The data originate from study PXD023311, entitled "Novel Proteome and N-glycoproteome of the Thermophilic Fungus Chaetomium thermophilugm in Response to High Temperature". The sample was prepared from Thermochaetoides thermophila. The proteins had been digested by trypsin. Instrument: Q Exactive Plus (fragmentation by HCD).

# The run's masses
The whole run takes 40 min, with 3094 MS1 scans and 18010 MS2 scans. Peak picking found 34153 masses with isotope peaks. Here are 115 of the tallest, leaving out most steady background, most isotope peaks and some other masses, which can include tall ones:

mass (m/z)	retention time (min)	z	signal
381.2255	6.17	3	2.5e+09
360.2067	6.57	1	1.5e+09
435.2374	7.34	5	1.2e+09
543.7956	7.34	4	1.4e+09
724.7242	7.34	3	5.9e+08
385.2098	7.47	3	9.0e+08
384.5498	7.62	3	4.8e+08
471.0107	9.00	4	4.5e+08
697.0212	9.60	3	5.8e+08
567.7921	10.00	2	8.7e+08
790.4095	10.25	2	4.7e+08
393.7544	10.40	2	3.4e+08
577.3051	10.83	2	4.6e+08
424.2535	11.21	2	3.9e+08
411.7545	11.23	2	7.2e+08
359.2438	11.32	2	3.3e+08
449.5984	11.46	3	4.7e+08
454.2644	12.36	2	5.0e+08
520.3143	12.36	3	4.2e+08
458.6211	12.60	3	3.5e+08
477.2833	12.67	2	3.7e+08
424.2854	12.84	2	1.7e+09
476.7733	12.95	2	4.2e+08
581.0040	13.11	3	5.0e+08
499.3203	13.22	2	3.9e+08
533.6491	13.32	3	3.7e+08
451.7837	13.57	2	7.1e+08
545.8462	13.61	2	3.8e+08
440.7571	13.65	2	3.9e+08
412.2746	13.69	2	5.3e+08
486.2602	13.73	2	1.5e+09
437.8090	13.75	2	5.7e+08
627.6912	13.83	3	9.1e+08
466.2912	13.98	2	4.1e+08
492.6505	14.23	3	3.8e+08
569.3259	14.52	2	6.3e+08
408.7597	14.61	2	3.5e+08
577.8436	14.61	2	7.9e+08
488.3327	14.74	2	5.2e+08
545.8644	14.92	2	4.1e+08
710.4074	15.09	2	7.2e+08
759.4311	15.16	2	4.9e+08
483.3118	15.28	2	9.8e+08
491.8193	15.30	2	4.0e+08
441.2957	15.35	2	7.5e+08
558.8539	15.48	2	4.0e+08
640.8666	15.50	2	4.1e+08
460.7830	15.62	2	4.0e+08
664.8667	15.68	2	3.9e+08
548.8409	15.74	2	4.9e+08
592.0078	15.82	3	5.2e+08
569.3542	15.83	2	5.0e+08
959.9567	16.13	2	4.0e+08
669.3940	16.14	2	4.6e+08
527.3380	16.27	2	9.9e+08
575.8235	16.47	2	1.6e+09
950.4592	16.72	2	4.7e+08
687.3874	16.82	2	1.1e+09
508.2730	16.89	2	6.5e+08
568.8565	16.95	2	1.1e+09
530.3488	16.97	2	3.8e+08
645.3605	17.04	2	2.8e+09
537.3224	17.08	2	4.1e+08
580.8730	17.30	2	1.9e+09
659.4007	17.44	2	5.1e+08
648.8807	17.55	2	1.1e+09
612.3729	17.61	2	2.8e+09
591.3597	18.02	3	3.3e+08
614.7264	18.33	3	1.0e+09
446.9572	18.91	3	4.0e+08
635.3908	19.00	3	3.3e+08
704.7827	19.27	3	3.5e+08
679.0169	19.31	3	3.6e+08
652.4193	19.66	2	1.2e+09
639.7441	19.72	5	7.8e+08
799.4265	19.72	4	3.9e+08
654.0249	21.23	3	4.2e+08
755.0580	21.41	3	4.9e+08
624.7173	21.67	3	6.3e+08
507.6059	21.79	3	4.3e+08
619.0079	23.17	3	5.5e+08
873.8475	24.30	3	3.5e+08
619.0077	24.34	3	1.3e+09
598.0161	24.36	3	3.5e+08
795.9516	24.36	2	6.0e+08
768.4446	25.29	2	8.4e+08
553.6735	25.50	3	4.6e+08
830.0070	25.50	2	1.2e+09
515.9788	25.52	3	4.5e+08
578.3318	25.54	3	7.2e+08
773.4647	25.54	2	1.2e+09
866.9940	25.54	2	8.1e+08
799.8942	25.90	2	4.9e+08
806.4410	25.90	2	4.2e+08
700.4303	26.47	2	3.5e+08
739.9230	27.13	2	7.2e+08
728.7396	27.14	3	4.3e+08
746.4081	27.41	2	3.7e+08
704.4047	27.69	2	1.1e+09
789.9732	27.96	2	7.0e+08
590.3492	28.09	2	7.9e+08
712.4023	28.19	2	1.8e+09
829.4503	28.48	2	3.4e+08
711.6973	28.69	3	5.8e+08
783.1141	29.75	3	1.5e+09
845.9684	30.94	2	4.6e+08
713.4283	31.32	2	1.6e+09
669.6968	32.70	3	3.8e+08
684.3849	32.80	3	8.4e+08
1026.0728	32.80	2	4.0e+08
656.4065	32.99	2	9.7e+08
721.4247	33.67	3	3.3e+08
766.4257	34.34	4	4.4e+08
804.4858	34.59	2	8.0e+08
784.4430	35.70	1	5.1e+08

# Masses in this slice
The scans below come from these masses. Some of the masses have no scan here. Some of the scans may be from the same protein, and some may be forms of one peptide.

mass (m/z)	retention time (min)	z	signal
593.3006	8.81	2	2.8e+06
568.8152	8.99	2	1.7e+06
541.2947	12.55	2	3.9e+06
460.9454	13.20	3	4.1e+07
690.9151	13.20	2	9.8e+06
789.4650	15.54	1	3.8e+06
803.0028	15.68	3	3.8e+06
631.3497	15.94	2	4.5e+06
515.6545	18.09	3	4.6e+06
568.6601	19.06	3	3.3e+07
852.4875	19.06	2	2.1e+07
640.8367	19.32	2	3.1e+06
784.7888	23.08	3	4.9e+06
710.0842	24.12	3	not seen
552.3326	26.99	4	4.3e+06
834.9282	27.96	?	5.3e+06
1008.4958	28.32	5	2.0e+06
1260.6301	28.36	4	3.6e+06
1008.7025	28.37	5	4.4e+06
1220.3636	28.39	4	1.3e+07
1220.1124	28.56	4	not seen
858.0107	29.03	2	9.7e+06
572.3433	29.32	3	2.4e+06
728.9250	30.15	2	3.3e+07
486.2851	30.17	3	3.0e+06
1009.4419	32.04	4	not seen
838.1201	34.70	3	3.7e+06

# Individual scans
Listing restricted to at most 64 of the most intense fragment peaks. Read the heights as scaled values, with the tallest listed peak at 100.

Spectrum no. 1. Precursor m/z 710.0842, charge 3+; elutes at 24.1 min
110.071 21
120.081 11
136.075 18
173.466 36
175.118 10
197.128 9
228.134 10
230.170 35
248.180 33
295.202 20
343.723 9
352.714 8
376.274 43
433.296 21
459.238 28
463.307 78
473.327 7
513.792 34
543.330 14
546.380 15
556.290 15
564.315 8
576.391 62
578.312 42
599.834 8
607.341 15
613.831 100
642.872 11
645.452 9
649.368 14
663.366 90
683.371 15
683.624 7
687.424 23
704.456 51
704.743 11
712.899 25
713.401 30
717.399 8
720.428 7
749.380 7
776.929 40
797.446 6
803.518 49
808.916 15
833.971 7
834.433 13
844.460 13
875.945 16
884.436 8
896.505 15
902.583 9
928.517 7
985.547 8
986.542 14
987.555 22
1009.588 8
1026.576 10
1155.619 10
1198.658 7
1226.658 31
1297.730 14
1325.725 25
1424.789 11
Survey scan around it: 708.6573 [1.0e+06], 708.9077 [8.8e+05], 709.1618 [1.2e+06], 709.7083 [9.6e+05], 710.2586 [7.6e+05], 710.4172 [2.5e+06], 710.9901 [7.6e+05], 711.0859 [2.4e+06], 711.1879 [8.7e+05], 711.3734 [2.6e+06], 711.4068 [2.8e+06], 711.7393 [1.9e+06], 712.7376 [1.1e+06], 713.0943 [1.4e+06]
Candidates:
* (+229.16)-VRPESLDEAVVQISK(+229.16) [99%]
Source protein: polynucleotide adenylyltransferase (CTHT_0029400, G0S852, Chaetomium thermophilum)
Peak identities: 376.274 y1; 463.307 y2; 576.391 y3; 704.456 y4; 803.518 y5; 902.583 y6; 1026.576 b7; 513.792 b7^2; 1155.619 b8; 578.312 b8^2; 1226.658 b9; 613.831 b9^2; 1325.725 b10; 663.366 b10^2; 1424.789 b11; 712.899 b11^2; 776.929 b12^2; 687.424 y4-NH3; 343.723 y4-H2O^2; 1198.658 a9; 1297.730 a10; 228.134 int VQ; 230.170 cleaved tag; 713.401 b11^2 iso1

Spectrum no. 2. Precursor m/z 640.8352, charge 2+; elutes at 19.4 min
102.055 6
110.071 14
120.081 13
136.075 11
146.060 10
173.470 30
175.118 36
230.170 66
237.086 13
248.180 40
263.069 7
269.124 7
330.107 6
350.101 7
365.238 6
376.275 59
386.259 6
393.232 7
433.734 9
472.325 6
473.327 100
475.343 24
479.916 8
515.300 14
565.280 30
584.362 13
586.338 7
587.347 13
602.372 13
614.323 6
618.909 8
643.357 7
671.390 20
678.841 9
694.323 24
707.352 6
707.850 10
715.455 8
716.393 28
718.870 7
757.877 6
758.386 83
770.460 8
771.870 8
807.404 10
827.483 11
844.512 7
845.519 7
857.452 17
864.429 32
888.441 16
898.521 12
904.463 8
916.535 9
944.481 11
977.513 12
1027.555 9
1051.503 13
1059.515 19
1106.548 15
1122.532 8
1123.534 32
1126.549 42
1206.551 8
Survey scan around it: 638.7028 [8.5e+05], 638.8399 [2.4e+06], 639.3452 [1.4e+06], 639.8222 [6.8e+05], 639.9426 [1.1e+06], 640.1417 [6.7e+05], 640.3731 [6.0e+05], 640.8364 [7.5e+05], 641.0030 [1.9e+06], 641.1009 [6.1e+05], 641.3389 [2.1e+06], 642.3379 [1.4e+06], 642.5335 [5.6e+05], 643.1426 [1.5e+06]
Candidates:
* (+229.16)-YGDELGLER [99%]
Source protein: Exopolyphosphatase-like protein (CTHT_0035580, G0S6Z4, Chaetomium thermophilum)
Peak identities: 175.118 y1; 587.347 y5; 716.393 y6; 888.441 y8; 393.232 b1; 565.280 b3; 694.323 b4; 807.404 b5; 864.429 b6; 977.513 b7; 1106.548 b8; 365.238 a1; 102.055 imm(E); 136.075 imm(Y); 230.170 cleaved tag

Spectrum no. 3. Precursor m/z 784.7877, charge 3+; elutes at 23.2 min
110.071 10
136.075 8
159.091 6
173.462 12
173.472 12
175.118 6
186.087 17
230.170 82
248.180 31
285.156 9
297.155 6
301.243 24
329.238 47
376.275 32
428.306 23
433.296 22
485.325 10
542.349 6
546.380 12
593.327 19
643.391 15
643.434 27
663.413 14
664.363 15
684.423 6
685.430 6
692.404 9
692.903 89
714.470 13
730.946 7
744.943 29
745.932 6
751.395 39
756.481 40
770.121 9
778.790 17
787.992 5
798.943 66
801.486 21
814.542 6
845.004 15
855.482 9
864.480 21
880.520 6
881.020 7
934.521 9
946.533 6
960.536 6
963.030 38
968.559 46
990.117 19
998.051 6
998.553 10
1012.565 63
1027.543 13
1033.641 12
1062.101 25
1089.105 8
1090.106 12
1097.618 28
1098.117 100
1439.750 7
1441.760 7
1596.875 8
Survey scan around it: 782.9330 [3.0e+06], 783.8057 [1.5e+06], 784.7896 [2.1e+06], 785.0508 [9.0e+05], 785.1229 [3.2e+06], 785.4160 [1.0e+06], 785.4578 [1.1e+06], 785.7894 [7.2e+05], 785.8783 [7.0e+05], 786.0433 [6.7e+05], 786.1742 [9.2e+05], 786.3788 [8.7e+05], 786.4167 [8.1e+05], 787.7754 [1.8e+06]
Candidates:
* (+229.16)-VVGGTIPDK(+229.16)YLSAC(+57.02)GK(+229.16) [99%]
Source protein: Elongation factor G, mitochondrial (MEF1, G0SBX5, Chaetomium thermophilum)
Peak identities: 376.275 y1; 433.296 y2; 593.327 y3; 664.363 y4; 751.395 y5; 864.480 y6; 1027.543 y7; 692.903 y8^2; 1596.875 y10; 798.943 y10^2; 855.482 y11^2; 934.521 y13^2; 963.030 y14^2; 1012.565 y15^2; 329.238 b1; 428.306 b2; 485.325 b3; 542.349 b4; 643.391 b5; 756.481 b6; 968.559 b8; 663.413 b9^2; 744.943 b10^2; 801.486 b11^2; 845.004 b12^2; 880.520 b13^2; 960.536 b14^2; 301.243 a1; 778.790 prec-H2O^3; 136.075 imm(Y); 230.170 cleaved tag; 881.020 b13^2 iso1

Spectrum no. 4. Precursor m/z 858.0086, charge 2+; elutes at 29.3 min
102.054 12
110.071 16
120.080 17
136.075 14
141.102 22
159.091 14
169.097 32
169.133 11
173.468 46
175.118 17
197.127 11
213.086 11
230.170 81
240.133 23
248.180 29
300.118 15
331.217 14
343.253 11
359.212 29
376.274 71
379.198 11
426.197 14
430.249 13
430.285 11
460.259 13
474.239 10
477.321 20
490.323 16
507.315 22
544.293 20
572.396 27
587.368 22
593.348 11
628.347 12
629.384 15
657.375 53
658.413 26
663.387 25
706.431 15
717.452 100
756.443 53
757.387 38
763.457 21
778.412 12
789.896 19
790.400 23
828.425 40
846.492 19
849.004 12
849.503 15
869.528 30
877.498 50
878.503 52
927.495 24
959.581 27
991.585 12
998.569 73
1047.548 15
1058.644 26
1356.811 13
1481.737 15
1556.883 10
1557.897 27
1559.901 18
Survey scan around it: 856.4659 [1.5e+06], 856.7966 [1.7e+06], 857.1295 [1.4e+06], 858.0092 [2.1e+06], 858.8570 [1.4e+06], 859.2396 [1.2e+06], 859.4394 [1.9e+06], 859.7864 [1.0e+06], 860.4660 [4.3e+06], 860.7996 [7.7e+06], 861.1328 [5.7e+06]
Candidates:
* (+229.16)-EAGGIVLEPLMK(+229.16) [99%]
Source protein: Elongation factor G, mitochondrial (MEF1, G0SBX5, Chaetomium thermophilum)
Peak identities: 376.274 y1; 507.315 y2; 717.452 y4; 846.492 y5; 959.581 y6; 1058.644 y7; 1356.811 y11; 359.212 b1; 430.249 b2; 544.293 b4; 657.375 b5; 756.443 b6; 869.528 b7; 998.569 b8; 331.217 a1; 629.384 a5; 849.004 prec-H2O^2; 849.503 prec-NH3^2; 102.054 imm(E); 230.170 cleaved tag
Probable second peptide in the scan: (+229.16)-TVYLGNIPPDTSAEEILNHVR (3+), giving 175.118 y1; 430.285 b2; 593.348 b3; 706.431 b4; 763.457 b5; 877.498 b6

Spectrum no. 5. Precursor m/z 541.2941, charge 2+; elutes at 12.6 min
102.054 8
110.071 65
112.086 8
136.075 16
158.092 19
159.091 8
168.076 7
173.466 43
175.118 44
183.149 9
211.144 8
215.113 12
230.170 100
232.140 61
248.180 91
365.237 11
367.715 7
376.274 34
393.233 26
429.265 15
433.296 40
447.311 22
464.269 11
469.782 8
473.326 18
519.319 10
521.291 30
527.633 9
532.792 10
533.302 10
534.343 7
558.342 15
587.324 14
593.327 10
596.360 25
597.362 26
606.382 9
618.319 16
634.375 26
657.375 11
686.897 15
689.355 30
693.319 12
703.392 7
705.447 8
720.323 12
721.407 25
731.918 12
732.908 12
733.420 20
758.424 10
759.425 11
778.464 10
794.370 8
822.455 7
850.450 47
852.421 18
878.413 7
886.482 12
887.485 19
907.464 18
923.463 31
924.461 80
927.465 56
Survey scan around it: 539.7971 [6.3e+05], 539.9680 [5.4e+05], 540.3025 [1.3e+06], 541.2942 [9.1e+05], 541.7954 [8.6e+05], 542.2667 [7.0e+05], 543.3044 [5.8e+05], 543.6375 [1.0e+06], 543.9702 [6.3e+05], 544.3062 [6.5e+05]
Candidates:
* (+229.16)-YAGISEGR [99%]
Source protein: Rhodanese domain-containing protein (CTHT_0072010, G0SFT0, Chaetomium thermophilum)
Peak identities: 175.118 y1; 232.140 y2; 618.319 y6; 689.355 y7; 393.233 b1; 464.269 b2; 521.291 b3; 634.375 b4; 721.407 b5; 850.450 b6; 907.464 b7; 158.092 y1-NH3; 215.113 y2-NH3; 703.392 b5-H2O; 365.237 a1; 606.382 a4; 822.455 a6; 102.054 imm(E); 112.086 imm(R-NH3); 136.075 imm(Y); 230.170 cleaved tag

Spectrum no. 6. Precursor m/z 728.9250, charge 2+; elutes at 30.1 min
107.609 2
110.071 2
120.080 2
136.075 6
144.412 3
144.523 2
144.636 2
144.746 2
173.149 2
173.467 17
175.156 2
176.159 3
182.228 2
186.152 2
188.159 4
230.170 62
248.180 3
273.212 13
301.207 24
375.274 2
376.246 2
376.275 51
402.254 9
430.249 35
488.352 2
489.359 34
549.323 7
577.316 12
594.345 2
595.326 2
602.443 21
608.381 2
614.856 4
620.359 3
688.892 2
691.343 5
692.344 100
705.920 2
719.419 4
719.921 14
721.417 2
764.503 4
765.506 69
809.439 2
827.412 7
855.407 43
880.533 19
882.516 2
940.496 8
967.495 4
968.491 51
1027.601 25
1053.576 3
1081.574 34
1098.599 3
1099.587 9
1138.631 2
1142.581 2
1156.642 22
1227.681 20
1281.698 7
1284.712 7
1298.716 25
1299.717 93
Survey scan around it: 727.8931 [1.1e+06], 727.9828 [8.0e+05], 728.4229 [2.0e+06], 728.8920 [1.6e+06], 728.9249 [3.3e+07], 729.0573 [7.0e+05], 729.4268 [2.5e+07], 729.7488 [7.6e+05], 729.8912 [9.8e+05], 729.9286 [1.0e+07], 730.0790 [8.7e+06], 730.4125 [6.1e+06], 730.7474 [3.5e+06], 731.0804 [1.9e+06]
Candidates:
* (+229.16)-AEFDYLLK(+229.16) [99%]
Source protein: Elongation factor G, mitochondrial (MEF1, G0SBX5, Chaetomium thermophilum)
Peak identities: 376.275 y1; 489.359 y2; 602.443 y3; 765.506 y4; 880.533 y5; 1027.601 y6; 1156.642 y7; 301.207 b1; 430.249 b2; 577.316 b3; 692.344 b4; 855.407 b5; 968.491 b6; 1081.574 b7; 1138.631 y7-H2O; 273.212 a1; 402.254 a2; 549.323 a3; 827.412 a5; 940.496 a6; 1053.576 a7; 719.921 prec-H2O^2; 120.080 imm(F); 136.075 imm(Y); 230.170 cleaved tag

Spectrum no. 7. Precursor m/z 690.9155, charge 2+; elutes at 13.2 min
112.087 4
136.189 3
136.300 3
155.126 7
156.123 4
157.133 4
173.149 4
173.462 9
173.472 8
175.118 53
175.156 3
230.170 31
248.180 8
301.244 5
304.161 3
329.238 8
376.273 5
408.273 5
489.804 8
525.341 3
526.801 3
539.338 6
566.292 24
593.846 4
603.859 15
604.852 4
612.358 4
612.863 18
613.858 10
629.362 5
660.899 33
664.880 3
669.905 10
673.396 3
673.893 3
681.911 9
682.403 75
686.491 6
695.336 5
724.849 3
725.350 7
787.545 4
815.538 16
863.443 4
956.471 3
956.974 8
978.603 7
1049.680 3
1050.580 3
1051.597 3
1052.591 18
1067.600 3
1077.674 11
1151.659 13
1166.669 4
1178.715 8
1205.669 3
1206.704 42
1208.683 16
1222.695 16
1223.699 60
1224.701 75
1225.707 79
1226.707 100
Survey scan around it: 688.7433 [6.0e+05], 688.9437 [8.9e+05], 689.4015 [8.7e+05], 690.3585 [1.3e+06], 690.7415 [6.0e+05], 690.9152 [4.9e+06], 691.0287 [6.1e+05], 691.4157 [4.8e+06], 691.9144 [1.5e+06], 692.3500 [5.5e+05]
Candidates:
* (+229.16)-VK(+229.16)EYVER [95%]
Source protein: Fe2OG dioxygenase domain-containing protein (CTHT_0064990, G0SG45, Chaetomium thermophilum)
Peak identities: 175.118 y1; 304.161 y2; 566.292 y4; 695.336 y5; 1052.591 y6; 526.801 y6^2; 329.238 b1; 686.491 b2; 815.538 b3; 978.603 b4; 489.804 b4^2; 1077.674 b5; 539.338 b5^2; 1206.704 b6; 603.859 b6^2; 301.244 a1; 787.545 a3; 1049.680 a5; 1178.715 a6; 681.911 prec-H2O^2; 682.403 prec-NH3^2; 112.087 imm(R-NH3); 230.170 cleaved tag

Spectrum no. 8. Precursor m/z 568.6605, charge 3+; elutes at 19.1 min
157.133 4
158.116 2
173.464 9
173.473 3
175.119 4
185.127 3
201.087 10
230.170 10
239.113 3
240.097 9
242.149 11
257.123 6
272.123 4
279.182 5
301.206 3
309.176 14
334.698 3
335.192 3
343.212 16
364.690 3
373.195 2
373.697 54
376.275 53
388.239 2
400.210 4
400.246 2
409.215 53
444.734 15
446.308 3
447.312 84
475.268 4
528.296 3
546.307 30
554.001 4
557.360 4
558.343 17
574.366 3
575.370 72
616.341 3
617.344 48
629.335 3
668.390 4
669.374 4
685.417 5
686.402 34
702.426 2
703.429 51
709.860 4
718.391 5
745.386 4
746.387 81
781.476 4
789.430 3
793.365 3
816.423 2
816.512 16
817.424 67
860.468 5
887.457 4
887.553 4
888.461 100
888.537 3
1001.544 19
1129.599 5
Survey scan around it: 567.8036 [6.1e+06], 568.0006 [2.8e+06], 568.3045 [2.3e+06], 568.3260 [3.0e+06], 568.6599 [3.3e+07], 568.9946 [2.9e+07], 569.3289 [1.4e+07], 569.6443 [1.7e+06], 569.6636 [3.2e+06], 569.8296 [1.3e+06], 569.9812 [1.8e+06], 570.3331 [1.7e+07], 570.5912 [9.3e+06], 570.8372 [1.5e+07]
Candidates:
* (+229.16)-ASSAAEAALQQAK(+229.16) [99%]
Source protein: Elongation factor G, mitochondrial (MEF1, G0SBX5, Chaetomium thermophilum)
Peak identities: 376.275 y1; 447.312 y2; 575.370 y3; 703.429 y4; 816.512 y5; 887.553 y6; 301.206 b1; 388.239 b2; 475.268 b3; 546.307 b4; 617.344 b5; 746.387 b6; 817.424 b7; 888.461 b8; 1001.544 b9; 1129.599 b10; 557.360 y3-H2O; 558.343 y3-NH3; 685.417 y4-H2O; 686.402 y4-NH3; 400.246 y5-NH3^2; 528.296 b4-H2O; 718.391 a6; 789.430 a7; 860.468 a8; 157.133 int AL-CO; 185.127 int AL; 201.087 int AE; 242.149 int LQ; 257.123 int QQ; 272.123 int AAE; 230.170 cleaved tag

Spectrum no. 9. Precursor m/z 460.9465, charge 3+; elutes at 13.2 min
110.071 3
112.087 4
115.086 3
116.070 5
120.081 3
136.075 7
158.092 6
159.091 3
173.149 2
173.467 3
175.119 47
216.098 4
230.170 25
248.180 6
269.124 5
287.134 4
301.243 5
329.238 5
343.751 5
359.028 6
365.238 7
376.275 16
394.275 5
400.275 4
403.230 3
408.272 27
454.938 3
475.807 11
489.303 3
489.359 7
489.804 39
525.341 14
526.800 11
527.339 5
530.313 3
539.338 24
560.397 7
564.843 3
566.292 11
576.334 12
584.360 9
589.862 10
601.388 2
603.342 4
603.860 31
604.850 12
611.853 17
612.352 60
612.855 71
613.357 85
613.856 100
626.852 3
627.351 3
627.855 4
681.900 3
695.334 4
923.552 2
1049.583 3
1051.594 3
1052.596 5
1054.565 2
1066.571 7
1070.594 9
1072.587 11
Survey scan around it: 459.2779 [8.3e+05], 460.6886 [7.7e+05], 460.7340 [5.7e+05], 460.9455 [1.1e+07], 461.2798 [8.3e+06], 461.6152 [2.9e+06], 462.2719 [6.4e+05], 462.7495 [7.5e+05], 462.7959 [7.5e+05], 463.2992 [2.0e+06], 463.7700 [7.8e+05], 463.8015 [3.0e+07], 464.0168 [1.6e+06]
The same neutral mass as scan 7, at another charge and at about the same time. Recurring here: scan 7's b4^2, b5^2, b6^2, y1, y4, y5, y6 and y6^2.
Candidates:
* (+229.16)-VK(+229.16)EYVER [99%]
Source protein: Fe2OG dioxygenase domain-containing protein (CTHT_0064990, G0SG45, Chaetomium thermophilum)
Peak identities: 175.119 y1; 403.230 y3; 566.292 y4; 695.334 y5; 1052.596 y6; 526.800 y6^2; 329.238 b1; 343.751 b2^2; 408.272 b3^2; 489.804 b4^2; 539.338 b5^2; 603.860 b6^2; 158.092 y1-NH3; 287.134 y2-NH3; 301.243 a1; 454.938 prec-H2O^3; 112.087 imm(R-NH3); 136.075 imm(Y); 230.170 cleaved tag

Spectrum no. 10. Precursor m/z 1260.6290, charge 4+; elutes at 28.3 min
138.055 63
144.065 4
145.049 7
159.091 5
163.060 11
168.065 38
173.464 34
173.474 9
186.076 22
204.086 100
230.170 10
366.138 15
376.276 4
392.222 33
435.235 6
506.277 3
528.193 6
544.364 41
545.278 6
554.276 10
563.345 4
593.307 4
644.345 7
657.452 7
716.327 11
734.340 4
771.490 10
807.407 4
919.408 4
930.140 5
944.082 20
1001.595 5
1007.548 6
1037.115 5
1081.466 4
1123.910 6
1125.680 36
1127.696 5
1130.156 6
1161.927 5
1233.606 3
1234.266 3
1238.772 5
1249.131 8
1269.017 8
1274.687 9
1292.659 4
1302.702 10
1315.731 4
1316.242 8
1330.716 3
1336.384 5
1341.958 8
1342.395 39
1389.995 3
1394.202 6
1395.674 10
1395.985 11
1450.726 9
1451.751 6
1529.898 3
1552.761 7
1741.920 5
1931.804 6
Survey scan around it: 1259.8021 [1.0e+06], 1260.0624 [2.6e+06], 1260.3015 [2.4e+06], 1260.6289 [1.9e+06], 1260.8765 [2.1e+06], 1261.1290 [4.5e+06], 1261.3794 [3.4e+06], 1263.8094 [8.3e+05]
Candidates:
* (+229.16)-DEAVYN(+1216.42)GTILEEWADK(+229.16)PGHIPSAVNLPAK(+229.16) as its M+1 isotope [90%]
Source protein: Rhodanese domain-containing protein (CTHT_0072010, G0SFT0, Chaetomium thermophilum)
Peak identities: 376.276 y1; 544.364 y3; 657.452 y4; 771.490 y5; 1125.680 y9; 563.345 y9^2; 1238.772 y10; 1529.898 y13; 944.082 y14^2; 1001.595 y15^2; 1037.115 y16^2; 1130.156 y17^2; 1315.731 y20^2; 545.278 b3; 644.345 b4; 807.407 b5; 1292.659 b19^2; 138.055 oxonium HexNAc fragment; 144.065 oxonium HexNAc fragment; 168.065 oxonium HexNAc-2H2O; 186.076 oxonium HexNAc-H2O; 204.086 oxonium HexNAc; 366.138 oxonium HexHexNAc; 528.193 oxonium Hex2HexNAc; 1274.687 Y0^3; 1342.395 Y1^3; 435.235 int HIPS; 159.091 imm(W); 230.170 cleaved tag; 1316.242 y20^2 iso1

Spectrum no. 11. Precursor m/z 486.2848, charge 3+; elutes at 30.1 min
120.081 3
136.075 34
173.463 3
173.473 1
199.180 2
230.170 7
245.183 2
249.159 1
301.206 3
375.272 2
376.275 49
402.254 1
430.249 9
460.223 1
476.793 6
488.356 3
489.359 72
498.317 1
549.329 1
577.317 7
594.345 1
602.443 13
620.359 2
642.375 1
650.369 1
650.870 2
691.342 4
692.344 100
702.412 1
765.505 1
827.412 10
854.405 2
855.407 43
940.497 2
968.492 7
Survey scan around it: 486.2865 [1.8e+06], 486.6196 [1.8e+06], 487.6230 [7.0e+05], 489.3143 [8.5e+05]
Same neutral mass as scan 6, at another charge and at about the same time. Shared peaks include that scan's b3, b4, b5, b6, y1, y2, y3 and y4.
Candidates:
* (+229.16)-AEFDYLLK(+229.16) [99%]
Source protein: Elongation factor G, mitochondrial (MEF1, G0SBX5, Chaetomium thermophilum)
Peak identities: 376.275 y1; 489.359 y2; 245.183 y2^2; 602.443 y3; 765.505 y4; 301.206 b1; 430.249 b2; 577.317 b3; 692.344 b4; 855.407 b5; 968.492 b6; 402.254 a2; 827.412 a5; 940.497 a6; 120.081 imm(F); 136.075 imm(Y); 230.170 cleaved tag

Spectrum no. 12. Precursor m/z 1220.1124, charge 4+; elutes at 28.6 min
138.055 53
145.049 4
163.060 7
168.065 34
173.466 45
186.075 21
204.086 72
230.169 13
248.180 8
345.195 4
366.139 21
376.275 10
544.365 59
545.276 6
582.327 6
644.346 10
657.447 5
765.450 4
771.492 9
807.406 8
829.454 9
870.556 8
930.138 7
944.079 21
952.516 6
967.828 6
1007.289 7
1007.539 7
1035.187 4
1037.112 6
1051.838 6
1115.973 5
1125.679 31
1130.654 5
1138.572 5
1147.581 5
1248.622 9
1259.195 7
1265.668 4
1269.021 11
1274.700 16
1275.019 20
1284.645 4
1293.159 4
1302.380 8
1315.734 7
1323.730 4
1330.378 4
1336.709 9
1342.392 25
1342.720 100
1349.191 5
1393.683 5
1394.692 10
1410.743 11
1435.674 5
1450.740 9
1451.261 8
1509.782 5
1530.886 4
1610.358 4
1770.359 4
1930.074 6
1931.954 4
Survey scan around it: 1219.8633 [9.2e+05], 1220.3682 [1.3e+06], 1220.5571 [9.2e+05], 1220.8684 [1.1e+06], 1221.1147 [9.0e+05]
Candidates:
* (+229.16)-DEAVYN(+1054.37)GTILEEWADK(+229.16)PGHIPSAVNLPAK(+229.16) as its M+1 isotope [90%]
Source protein: Rhodanese domain-containing protein (CTHT_0072010, G0SFT0, Chaetomium thermophilum)
Peak identities: 376.275 y1; 544.365 y3; 657.447 y4; 771.492 y5; 870.556 y6; 1125.679 y9; 765.450 y13^2; 944.079 y14^2; 1037.112 y16^2; 1259.195 y19^2; 1315.734 y20^2; 345.195 b1; 545.276 b3; 644.346 b4; 807.406 b5; 1349.191 b20^2; 1138.572 b16-NH3^2; 138.055 oxonium HexNAc fragment; 168.065 oxonium HexNAc-2H2O; 186.075 oxonium HexNAc-H2O; 204.086 oxonium HexNAc; 366.139 oxonium HexHexNAc; 1274.700 Y0^3; 1342.392 Y1^3; 582.327 int PSAVNL; 230.169 cleaved tag; 1342.720 Y1^3 iso1

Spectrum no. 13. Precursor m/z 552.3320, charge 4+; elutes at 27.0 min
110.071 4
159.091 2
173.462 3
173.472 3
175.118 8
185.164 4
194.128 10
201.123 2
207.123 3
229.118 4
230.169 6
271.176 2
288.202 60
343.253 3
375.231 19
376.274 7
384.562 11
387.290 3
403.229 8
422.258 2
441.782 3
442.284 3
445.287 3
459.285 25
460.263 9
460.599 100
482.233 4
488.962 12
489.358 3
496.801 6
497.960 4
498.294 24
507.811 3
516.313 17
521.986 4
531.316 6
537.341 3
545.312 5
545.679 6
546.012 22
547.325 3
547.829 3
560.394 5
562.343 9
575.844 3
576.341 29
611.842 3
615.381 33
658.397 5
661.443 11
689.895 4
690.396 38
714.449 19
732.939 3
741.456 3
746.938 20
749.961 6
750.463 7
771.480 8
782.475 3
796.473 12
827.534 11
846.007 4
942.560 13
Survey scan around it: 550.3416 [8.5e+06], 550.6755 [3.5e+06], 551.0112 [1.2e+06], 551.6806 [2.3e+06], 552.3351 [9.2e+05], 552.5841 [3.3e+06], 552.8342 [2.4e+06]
Candidates:
* (+229.16)-LC(+57.02)K(+229.16)PH(+57.02)LDLVVIDLR [60%]
Source protein: Rhodanese domain-containing protein (CTHT_0072010, G0SFT0, Chaetomium thermophilum), if the peptide is right
Peak identities: 175.118 y1; 288.202 y2; 403.229 y3; 516.313 y4; 615.381 y5; 714.449 y6; 827.534 y7; 942.560 y8; 343.253 b1; 576.341 b5^2; 384.562 b5^3; 422.258 b6^3; 690.396 b7^2; 460.599 b7^3; 746.938 b8^2; 498.294 b8^3; 796.473 b9^2; 531.316 b9^3; 846.007 b10^2; 271.176 y2-NH3; 547.829 prec-H2O^4; 201.123 int LD-CO; 229.118 int LD; 110.071 imm(H); 230.169 cleaved tag

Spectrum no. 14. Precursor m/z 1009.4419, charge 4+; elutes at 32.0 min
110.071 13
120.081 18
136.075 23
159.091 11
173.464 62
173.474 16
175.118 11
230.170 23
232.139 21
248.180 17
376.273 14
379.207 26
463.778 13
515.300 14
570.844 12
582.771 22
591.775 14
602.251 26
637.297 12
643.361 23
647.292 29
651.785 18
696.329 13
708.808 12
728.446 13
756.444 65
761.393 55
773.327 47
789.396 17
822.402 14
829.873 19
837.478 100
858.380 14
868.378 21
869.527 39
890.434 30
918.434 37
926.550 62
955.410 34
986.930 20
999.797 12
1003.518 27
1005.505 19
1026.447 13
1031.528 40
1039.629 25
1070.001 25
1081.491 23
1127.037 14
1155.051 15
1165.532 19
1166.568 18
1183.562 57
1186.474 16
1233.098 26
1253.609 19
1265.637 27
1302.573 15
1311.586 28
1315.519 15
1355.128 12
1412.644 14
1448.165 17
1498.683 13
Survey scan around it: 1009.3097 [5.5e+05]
Candidates:
* (+229.16)-M(+15.99)HANEMEDVNEIGAGEIC(+57.02)AVFGVEC(+57.02)ASGDTFTDGR as its M+1 isotope [65%]
* (+229.16)-MHANEM(+15.99)EDVNEIGAGEIC(+57.02)AVFGVEC(+57.02)ASGDTFTDGR as its M+1 isotope [25%]
These differ only in where the modification sits.
Source protein: Elongation factor G, mitochondrial (MEF1, G0SBX5, Chaetomium thermophilum)
Peak identities, taking the likeliest candidate: 175.118 y1; 232.139 y2; 696.329 y6; 868.378 y8; 955.410 y9; 1026.447 y10; 1186.474 y11; 1315.519 y12; 602.251 b8^2; 1302.573 b9; 651.785 b9^2; 708.808 b10^2; 773.327 b11^2; 829.873 b12^2; 858.380 b13^2; 986.930 b16^2; 110.071 imm(H); 120.081 imm(F); 230.170 cleaved tag

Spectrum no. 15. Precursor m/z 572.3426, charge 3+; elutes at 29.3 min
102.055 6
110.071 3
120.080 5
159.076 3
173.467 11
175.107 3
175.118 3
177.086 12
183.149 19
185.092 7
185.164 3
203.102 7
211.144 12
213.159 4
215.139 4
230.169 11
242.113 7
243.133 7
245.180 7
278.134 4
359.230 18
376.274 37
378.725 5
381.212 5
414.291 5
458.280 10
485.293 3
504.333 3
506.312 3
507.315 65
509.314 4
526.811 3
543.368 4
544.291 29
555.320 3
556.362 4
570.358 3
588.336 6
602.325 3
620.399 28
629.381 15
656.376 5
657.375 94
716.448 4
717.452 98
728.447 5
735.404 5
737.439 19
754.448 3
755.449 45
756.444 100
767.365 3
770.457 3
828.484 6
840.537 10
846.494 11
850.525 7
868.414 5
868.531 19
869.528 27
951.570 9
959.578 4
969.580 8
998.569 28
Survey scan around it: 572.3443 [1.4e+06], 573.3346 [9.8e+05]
The same neutral mass as scan 4, in a different charge state and at about the same time. Shared peaks include that scan's b6, b7, b8, y1, y2, y4, y5 and y6.
Candidates:
* (+229.16)-EAGGIVLEPLMK(+229.16) [99%]
Source protein: Elongation factor G, mitochondrial (MEF1, G0SBX5, Chaetomium thermophilum)
Peak identities: 376.274 y1; 507.315 y2; 620.399 y3; 717.452 y4; 359.230 y4^2; 846.494 y5; 959.578 y6; 544.291 b4; 657.375 b5; 756.444 b6; 869.528 b7; 998.569 b8; 828.484 y5-H2O; 629.381 a5; 728.447 a6; 183.149 int PL-CO; 185.164 int IV-CO; 211.144 int PL; 213.159 int IV; 215.139 int LE-CO; 243.133 int LE; 102.055 imm(E); 230.169 cleaved tag

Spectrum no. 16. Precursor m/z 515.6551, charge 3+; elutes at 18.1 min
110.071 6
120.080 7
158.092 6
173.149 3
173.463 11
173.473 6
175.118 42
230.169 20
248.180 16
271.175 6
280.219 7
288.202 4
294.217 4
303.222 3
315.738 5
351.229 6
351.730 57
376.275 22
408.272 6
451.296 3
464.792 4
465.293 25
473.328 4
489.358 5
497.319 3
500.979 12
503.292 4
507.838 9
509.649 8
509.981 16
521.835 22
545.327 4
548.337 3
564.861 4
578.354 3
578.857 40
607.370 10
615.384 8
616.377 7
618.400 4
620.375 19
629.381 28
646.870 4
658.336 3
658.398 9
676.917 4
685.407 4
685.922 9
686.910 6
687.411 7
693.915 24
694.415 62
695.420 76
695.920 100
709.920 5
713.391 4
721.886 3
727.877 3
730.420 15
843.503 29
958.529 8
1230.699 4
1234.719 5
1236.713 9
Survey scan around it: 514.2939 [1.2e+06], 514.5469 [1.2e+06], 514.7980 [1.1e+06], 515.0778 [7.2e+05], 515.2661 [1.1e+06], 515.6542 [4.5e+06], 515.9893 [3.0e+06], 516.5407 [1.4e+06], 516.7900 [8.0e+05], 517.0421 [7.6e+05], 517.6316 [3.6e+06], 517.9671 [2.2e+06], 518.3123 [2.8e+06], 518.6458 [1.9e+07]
Candidates:
* (+229.16)-K(+229.16)DINLNTLR [99%]
Source protein: Elongator complex protein 3 (CTHT_0068790, G0SH57, Chaetomium thermophilum)
Peak identities: 175.118 y1; 288.202 y2; 503.292 y4; 616.377 y5; 730.420 y6; 843.503 y7; 958.529 y8; 294.217 b1^2; 351.730 b2^2; 408.272 b3^2; 465.293 b4^2; 521.835 b5^2; 578.857 b6^2; 629.381 b7^2; 685.922 b8^2; 158.092 y1-NH3; 271.175 y2-NH3; 713.391 y6-NH3; 620.375 b7-H2O^2; 676.917 b8-H2O^2; 509.649 prec-H2O^3; 509.981 prec-NH3^3; 230.169 cleaved tag

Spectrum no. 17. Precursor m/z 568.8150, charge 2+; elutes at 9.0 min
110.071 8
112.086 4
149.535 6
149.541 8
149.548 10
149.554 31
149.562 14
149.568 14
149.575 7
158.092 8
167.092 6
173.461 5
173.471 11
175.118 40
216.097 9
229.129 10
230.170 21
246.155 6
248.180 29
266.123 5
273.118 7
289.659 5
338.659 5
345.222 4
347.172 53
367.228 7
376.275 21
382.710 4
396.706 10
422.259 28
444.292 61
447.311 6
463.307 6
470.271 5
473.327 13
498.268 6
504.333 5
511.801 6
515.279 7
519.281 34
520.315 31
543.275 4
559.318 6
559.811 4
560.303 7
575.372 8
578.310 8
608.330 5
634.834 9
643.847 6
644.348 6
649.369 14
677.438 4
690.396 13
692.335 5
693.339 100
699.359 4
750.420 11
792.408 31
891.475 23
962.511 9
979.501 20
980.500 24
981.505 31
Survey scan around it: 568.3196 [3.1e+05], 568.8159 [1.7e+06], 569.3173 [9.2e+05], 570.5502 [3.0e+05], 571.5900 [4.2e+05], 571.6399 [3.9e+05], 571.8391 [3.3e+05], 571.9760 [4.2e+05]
Candidates:
* (+229.16)-DYANVVAR [45%]
Source protein: C2H2-type domain-containing protein (CTHT_0069250, G0SH99, Chaetomium thermophilum), if the peptide is right
Peak identities: 175.118 y1; 246.155 y2; 345.222 y3; 444.292 y4; 693.339 b4; 792.408 b5; 891.475 b6; 962.511 b7; 158.092 y1-NH3; 229.129 y2-NH3; 559.811 prec-H2O^2; 560.303 prec-NH3^2; 112.086 imm(R-NH3); 230.170 cleaved tag

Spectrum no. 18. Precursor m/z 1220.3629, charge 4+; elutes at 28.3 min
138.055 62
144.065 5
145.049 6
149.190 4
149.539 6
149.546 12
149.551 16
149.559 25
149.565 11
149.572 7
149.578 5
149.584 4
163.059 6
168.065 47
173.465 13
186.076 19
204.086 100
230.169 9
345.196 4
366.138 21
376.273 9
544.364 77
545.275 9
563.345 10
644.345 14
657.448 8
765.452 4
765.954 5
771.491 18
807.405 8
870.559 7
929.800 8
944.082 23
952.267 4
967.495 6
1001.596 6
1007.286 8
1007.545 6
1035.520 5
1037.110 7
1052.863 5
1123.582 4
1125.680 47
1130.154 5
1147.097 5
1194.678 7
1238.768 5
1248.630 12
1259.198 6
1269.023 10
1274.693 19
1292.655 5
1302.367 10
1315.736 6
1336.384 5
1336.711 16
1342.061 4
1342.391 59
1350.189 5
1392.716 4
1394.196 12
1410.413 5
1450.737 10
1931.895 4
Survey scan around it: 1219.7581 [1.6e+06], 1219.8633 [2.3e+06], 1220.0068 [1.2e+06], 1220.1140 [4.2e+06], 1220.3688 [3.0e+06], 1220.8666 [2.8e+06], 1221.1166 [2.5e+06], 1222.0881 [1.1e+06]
Candidates:
* (+229.16)-DEAVYN(+1054.37)GTILEEWADK(+229.16)PGHIPSAVNLPAK(+229.16) as its M+2 isotope [90%]
Source protein: Rhodanese domain-containing protein (CTHT_0072010, G0SFT0, Chaetomium thermophilum)
Peak identities: 376.273 y1; 544.364 y3; 657.448 y4; 771.491 y5; 870.559 y6; 1125.680 y9; 563.345 y9^2; 1238.768 y10; 765.452 y13^2; 944.082 y14^2; 1001.596 y15^2; 1037.110 y16^2; 1130.154 y17^2; 1194.678 y18^2; 1259.198 y19^2; 1315.736 y20^2; 345.196 b1; 545.275 b3; 644.345 b4; 807.405 b5; 1147.097 b16^2; 1292.655 b19^2; 138.055 oxonium HexNAc fragment; 144.065 oxonium HexNAc fragment; 168.065 oxonium HexNAc-2H2O; 186.076 oxonium HexNAc-H2O; 204.086 oxonium HexNAc; 366.138 oxonium HexHexNAc; 1274.693 Y0^3; 1342.391 Y1^3; 230.169 cleaved tag; 765.954 y13^2 iso1

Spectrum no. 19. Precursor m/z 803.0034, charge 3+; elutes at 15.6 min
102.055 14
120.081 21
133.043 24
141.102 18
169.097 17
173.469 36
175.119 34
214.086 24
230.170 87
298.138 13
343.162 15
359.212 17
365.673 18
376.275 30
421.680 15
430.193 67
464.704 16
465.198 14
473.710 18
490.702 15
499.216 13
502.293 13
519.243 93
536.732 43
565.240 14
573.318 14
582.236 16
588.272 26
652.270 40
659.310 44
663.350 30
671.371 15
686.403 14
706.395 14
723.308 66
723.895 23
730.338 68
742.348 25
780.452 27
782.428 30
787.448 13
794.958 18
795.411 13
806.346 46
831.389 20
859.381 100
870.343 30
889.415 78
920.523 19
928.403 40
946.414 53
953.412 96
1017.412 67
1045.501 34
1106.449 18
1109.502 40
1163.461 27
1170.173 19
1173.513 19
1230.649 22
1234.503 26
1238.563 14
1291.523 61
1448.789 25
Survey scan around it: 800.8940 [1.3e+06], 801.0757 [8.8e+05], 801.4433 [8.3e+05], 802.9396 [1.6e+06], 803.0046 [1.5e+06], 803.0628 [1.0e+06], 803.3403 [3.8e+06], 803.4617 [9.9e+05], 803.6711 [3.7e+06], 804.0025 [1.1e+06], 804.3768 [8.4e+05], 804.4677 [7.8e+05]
Candidates:
* (+229.16)-EC(+57.02)PNESC(+57.02)GAGVFM(+15.99)ASM(+15.99)QDR [99%]
Source protein: 40S ribosomal protein S27a-like protein (CTHT_0018840, G0S2X5, Chaetomium thermophilum)
Peak identities: 175.119 y1; 565.240 y4; 652.270 y5; 723.308 y6; 870.343 y7; 1017.412 y8; 359.212 b1; 519.243 b2; 730.338 b4; 859.381 b5; 946.414 b6; 1106.449 b7; 1163.461 b8; 1234.503 b9; 1291.523 b10; 588.272 y5-CH4SO; 659.310 y6-CH4SO; 806.346 y7-CH4SO; 953.412 y8-CH4SO; 1109.502 y10-CH4SO; 928.403 b6-H2O; 831.389 a5; 102.055 imm(E); 120.081 imm(F); 133.043 imm(C(cam)); 230.170 cleaved tag
Probable second peptide in the scan: (+229.16)-TNQITITNDK(+229.16) (2+), giving 376.275 y1; 573.318 b3; 686.403 b4; 706.395 y4; 787.448 b5; 920.523 y6; 1230.649 b9

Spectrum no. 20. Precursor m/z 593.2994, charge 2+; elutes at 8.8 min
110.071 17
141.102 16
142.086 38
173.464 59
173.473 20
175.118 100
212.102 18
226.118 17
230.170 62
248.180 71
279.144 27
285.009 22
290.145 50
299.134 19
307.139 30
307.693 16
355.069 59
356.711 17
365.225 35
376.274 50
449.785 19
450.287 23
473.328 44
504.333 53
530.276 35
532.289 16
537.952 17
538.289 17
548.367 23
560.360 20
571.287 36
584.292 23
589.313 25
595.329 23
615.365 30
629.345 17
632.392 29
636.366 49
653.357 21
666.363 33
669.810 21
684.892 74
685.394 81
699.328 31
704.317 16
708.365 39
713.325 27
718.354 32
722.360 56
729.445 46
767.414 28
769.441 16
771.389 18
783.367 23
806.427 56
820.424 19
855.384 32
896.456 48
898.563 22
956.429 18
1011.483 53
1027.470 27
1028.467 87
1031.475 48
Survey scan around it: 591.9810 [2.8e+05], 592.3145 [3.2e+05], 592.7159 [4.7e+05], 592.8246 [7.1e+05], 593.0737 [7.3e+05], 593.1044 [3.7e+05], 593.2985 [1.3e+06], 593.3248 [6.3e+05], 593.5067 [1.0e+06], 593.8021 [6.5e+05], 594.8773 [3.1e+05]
Candidates:
* (+229.16)-TYTATEDR [99%]
Source protein: Rhodanese domain-containing protein (CTHT_0072010, G0SFT0, Chaetomium thermophilum)
Peak identities: 175.118 y1; 290.145 y2; 855.384 y7; 595.329 b3; 666.363 b4; 767.414 b5; 896.456 b6; 1011.483 b7; 584.292 prec-H2O^2; 230.170 cleaved tag

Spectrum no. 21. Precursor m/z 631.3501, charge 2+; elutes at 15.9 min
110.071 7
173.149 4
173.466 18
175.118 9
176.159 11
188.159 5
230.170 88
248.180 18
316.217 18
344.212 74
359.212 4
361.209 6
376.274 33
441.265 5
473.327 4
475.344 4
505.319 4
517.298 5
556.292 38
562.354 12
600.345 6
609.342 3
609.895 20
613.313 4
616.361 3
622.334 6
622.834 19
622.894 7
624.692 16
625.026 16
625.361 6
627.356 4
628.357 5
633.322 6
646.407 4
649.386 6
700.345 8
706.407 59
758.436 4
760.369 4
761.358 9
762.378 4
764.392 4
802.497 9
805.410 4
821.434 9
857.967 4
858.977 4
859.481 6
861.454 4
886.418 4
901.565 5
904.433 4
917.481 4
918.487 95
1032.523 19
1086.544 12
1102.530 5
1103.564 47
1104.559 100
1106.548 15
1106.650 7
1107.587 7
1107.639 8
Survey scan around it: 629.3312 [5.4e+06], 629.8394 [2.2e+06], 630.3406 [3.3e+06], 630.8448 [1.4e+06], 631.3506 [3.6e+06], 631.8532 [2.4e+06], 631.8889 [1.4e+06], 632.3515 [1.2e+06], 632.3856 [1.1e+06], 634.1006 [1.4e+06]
Candidates:
* (+229.16)-NPDGSWK(+229.16) [99%]
Source protein: Rhodanese domain-containing protein (CTHT_0072010, G0SFT0, Chaetomium thermophilum)
Peak identities: 376.274 y1; 562.354 y2; 649.386 y3; 706.407 y4; 821.434 y5; 918.487 y6; 344.212 b1; 441.265 b2; 556.292 b3; 613.313 b4; 700.345 b5; 886.418 b6; 316.217 a1; 622.834 prec-NH3^2; 230.170 cleaved tag

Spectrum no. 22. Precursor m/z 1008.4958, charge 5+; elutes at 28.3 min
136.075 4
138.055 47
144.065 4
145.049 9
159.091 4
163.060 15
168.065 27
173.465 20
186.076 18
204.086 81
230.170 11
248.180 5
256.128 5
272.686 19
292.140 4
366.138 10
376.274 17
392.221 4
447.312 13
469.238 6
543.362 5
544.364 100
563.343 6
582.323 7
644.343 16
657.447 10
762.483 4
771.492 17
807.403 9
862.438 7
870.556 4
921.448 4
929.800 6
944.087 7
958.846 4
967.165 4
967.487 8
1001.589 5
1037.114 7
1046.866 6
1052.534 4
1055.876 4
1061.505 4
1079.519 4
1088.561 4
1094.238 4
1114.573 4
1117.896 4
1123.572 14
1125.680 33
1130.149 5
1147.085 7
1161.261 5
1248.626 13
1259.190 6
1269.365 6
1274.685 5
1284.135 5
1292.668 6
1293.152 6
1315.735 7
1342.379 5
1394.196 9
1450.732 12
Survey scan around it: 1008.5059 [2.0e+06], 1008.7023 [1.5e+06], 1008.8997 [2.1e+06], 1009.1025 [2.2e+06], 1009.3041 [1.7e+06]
Candidates:
* (+229.16)-DEAVYNGTILEEWADK(+229.16)PGHIPSAVNLPAK(+229.16) with an N-glycan of about 1216 Da, composition not settled [90%]
Source protein: Rhodanese domain-containing protein (CTHT_0072010, G0SFT0, Chaetomium thermophilum)
Peak identities: 376.274 y1; 447.312 y2; 544.364 y3; 272.686 y3^2; 657.447 y4; 771.492 y5; 870.556 y6; 1125.680 y9; 563.343 y9^2; 944.087 y14^2; 1001.589 y15^2; 1037.114 y16^2; 1130.149 y17^2; 1259.190 y19^2; 1315.735 y20^2; 644.343 b4; 807.403 b5; 921.448 b6; 1079.519 b8; 1147.085 b16^2; 1055.876 b25^3; 1061.505 b8-H2O; 1284.135 b19-NH3^2; 138.055 oxonium HexNAc fragment; 144.065 oxonium HexNAc fragment; 168.065 oxonium HexNAc-2H2O; 186.076 oxonium HexNAc-H2O; 204.086 oxonium HexNAc; 366.138 oxonium HexHexNAc; 1274.685 Y0^3; 1342.379 Y1^3; 256.128 int PSA; 292.140 int PGH; 469.238 int PSAVN; 582.323 int PSAVNL; 136.075 imm(Y); 159.091 imm(W); 230.170 cleaved tag

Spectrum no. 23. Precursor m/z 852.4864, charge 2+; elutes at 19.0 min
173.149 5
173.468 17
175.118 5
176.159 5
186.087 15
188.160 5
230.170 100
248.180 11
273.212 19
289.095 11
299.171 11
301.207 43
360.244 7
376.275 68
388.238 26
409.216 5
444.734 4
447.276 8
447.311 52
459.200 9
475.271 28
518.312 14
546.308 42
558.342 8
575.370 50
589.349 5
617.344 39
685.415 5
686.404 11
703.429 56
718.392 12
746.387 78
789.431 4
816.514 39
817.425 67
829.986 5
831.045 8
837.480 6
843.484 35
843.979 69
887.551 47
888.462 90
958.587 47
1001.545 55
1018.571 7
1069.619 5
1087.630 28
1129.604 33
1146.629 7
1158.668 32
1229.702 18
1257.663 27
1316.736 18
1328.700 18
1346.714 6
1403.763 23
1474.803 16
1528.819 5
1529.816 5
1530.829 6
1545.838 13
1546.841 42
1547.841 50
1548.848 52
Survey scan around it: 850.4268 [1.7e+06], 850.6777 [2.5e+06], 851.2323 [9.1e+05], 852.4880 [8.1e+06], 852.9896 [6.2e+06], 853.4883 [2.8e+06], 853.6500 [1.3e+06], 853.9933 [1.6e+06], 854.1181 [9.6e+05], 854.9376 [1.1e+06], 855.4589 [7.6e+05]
Same neutral mass as scan 8, at another charge and at about the same time. Recurring here: that scan's b9, b10, y1, y2, y3, y4, y5 and y6.
Candidates:
* (+229.16)-ASSAAEAALQQAK(+229.16) [99%]
Source protein: Elongation factor G, mitochondrial (MEF1, G0SBX5, Chaetomium thermophilum)
Peak identities: 376.275 y1; 447.311 y2; 575.370 y3; 703.429 y4; 816.514 y5; 887.551 y6; 958.587 y7; 1087.630 y8; 1158.668 y9; 1229.702 y10; 1316.736 y11; 1403.763 y12; 301.207 b1; 388.238 b2; 475.271 b3; 546.308 b4; 617.344 b5; 746.387 b6; 817.425 b7; 888.462 b8; 1001.545 b9; 1129.604 b10; 1257.663 b11; 1328.700 b12; 558.342 y3-NH3; 685.415 y4-H2O; 686.404 y4-NH3; 1069.619 y8-H2O; 273.212 a1; 360.244 a2; 447.276 a3; 518.312 a4; 589.349 a5; 718.392 a6; 789.431 a7; 843.484 prec-H2O^2; 843.979 prec-NH3^2; 230.170 cleaved tag

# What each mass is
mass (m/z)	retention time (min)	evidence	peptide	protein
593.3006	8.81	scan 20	(+229.16)-TYTATEDR	Rhodanese domain-containing protein (G0SFT0)
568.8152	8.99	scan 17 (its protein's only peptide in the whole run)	(+229.16)-DYANVVAR (only a guess)	C2H2-type domain-containing protein (G0SH99), if the peptide is right (rests on one peptide)
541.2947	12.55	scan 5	(+229.16)-YAGISEGR	Rhodanese domain-containing protein (G0SFT0)
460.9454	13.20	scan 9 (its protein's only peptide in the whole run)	(+229.16)-VK(+229.16)EYVER	Fe2OG dioxygenase domain-containing protein (G0SG45) (rests on one peptide)
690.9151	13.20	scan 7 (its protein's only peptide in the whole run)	(+229.16)-VK(+229.16)EYVER	Fe2OG dioxygenase domain-containing protein (G0SG45) (rests on one peptide)
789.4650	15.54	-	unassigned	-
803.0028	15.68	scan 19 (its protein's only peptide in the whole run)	(+229.16)-EC(+57.02)PNESC(+57.02)GAGVFM(+15.99)ASM(+15.99)QDR	40S ribosomal protein S27a-like protein (G0S2X5) (rests on one peptide)
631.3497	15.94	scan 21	(+229.16)-NPDGSWK(+229.16)	Rhodanese domain-containing protein (G0SFT0)
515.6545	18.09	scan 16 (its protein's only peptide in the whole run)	(+229.16)-K(+229.16)DINLNTLR	Elongator complex protein 3 (G0SH57) (rests on one peptide)
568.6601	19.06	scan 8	(+229.16)-ASSAAEAALQQAK(+229.16)	MEF1
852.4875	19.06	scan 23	(+229.16)-ASSAAEAALQQAK(+229.16)	MEF1
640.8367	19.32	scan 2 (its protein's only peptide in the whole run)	(+229.16)-YGDELGLER	Exopolyphosphatase-like protein (G0S6Z4) (rests on one peptide)
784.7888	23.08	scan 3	(+229.16)-VVGGTIPDK(+229.16)YLSAC(+57.02)GK(+229.16)	MEF1
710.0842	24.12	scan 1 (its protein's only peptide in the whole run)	(+229.16)-VRPESLDEAVVQISK(+229.16)	polynucleotide adenylyltransferase (G0S852) (rests on one peptide)
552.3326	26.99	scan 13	(+229.16)-LC(+57.02)K(+229.16)PH(+57.02)LDLVVIDLR (uncertain)	Rhodanese domain-containing protein (G0SFT0), if the peptide is right
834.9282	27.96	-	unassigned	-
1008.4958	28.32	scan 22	(+229.16)-DEAVYNGTILEEWADK(+229.16)PGHIPSAVNLPAK(+229.16) with an N-glycan of about 1216 Da, composition not settled	Rhodanese domain-containing protein (G0SFT0)
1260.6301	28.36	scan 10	(+229.16)-DEAVYN(+1216.42)GTILEEWADK(+229.16)PGHIPSAVNLPAK(+229.16) as its M+1 isotope	Rhodanese domain-containing protein (G0SFT0)
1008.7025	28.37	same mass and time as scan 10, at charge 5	(+229.16)-DEAVYN(+1216.42)GTILEEWADK(+229.16)PGHIPSAVNLPAK(+229.16) as its M+1 isotope	Rhodanese domain-containing protein (G0SFT0)
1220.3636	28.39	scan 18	(+229.16)-DEAVYN(+1054.37)GTILEEWADK(+229.16)PGHIPSAVNLPAK(+229.16) as its M+2 isotope	Rhodanese domain-containing protein (G0SFT0)
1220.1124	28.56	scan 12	(+229.16)-DEAVYN(+1054.37)GTILEEWADK(+229.16)PGHIPSAVNLPAK(+229.16) as its M+1 isotope	Rhodanese domain-containing protein (G0SFT0)
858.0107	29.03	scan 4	(+229.16)-EAGGIVLEPLMK(+229.16)	MEF1
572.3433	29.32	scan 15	(+229.16)-EAGGIVLEPLMK(+229.16)	MEF1
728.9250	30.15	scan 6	(+229.16)-AEFDYLLK(+229.16)	MEF1
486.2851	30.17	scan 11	(+229.16)-AEFDYLLK(+229.16)	MEF1
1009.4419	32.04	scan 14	(+229.16)-M(+15.99)HANEMEDVNEIGAGEIC(+57.02)AVFGVEC(+57.02)ASGDTFTDGR as its M+1 isotope (site uncertain)	MEF1
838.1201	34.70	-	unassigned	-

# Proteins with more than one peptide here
- Scans 3, 4, 6, 8, 11, 14, 15 and 23: 5 peptides of Elongation factor G, mitochondrial (MEF1, G0SBX5, Chaetomium thermophilum). These scans cover residues 558-570, 951-985, 1082-1089, 1121-1136 and 1188-1199 of its 1292 residues.
- Scans 5, 10, 12, 18, 20, 21 and 22: 4 peptides of Rhodanese domain-containing protein (CTHT_0072010, G0SFT0, Chaetomium thermophilum). These scans cover residues 156-163, 192-199, 226-254 and 258-264 of its 332 residues. Scan 13 may belong here too.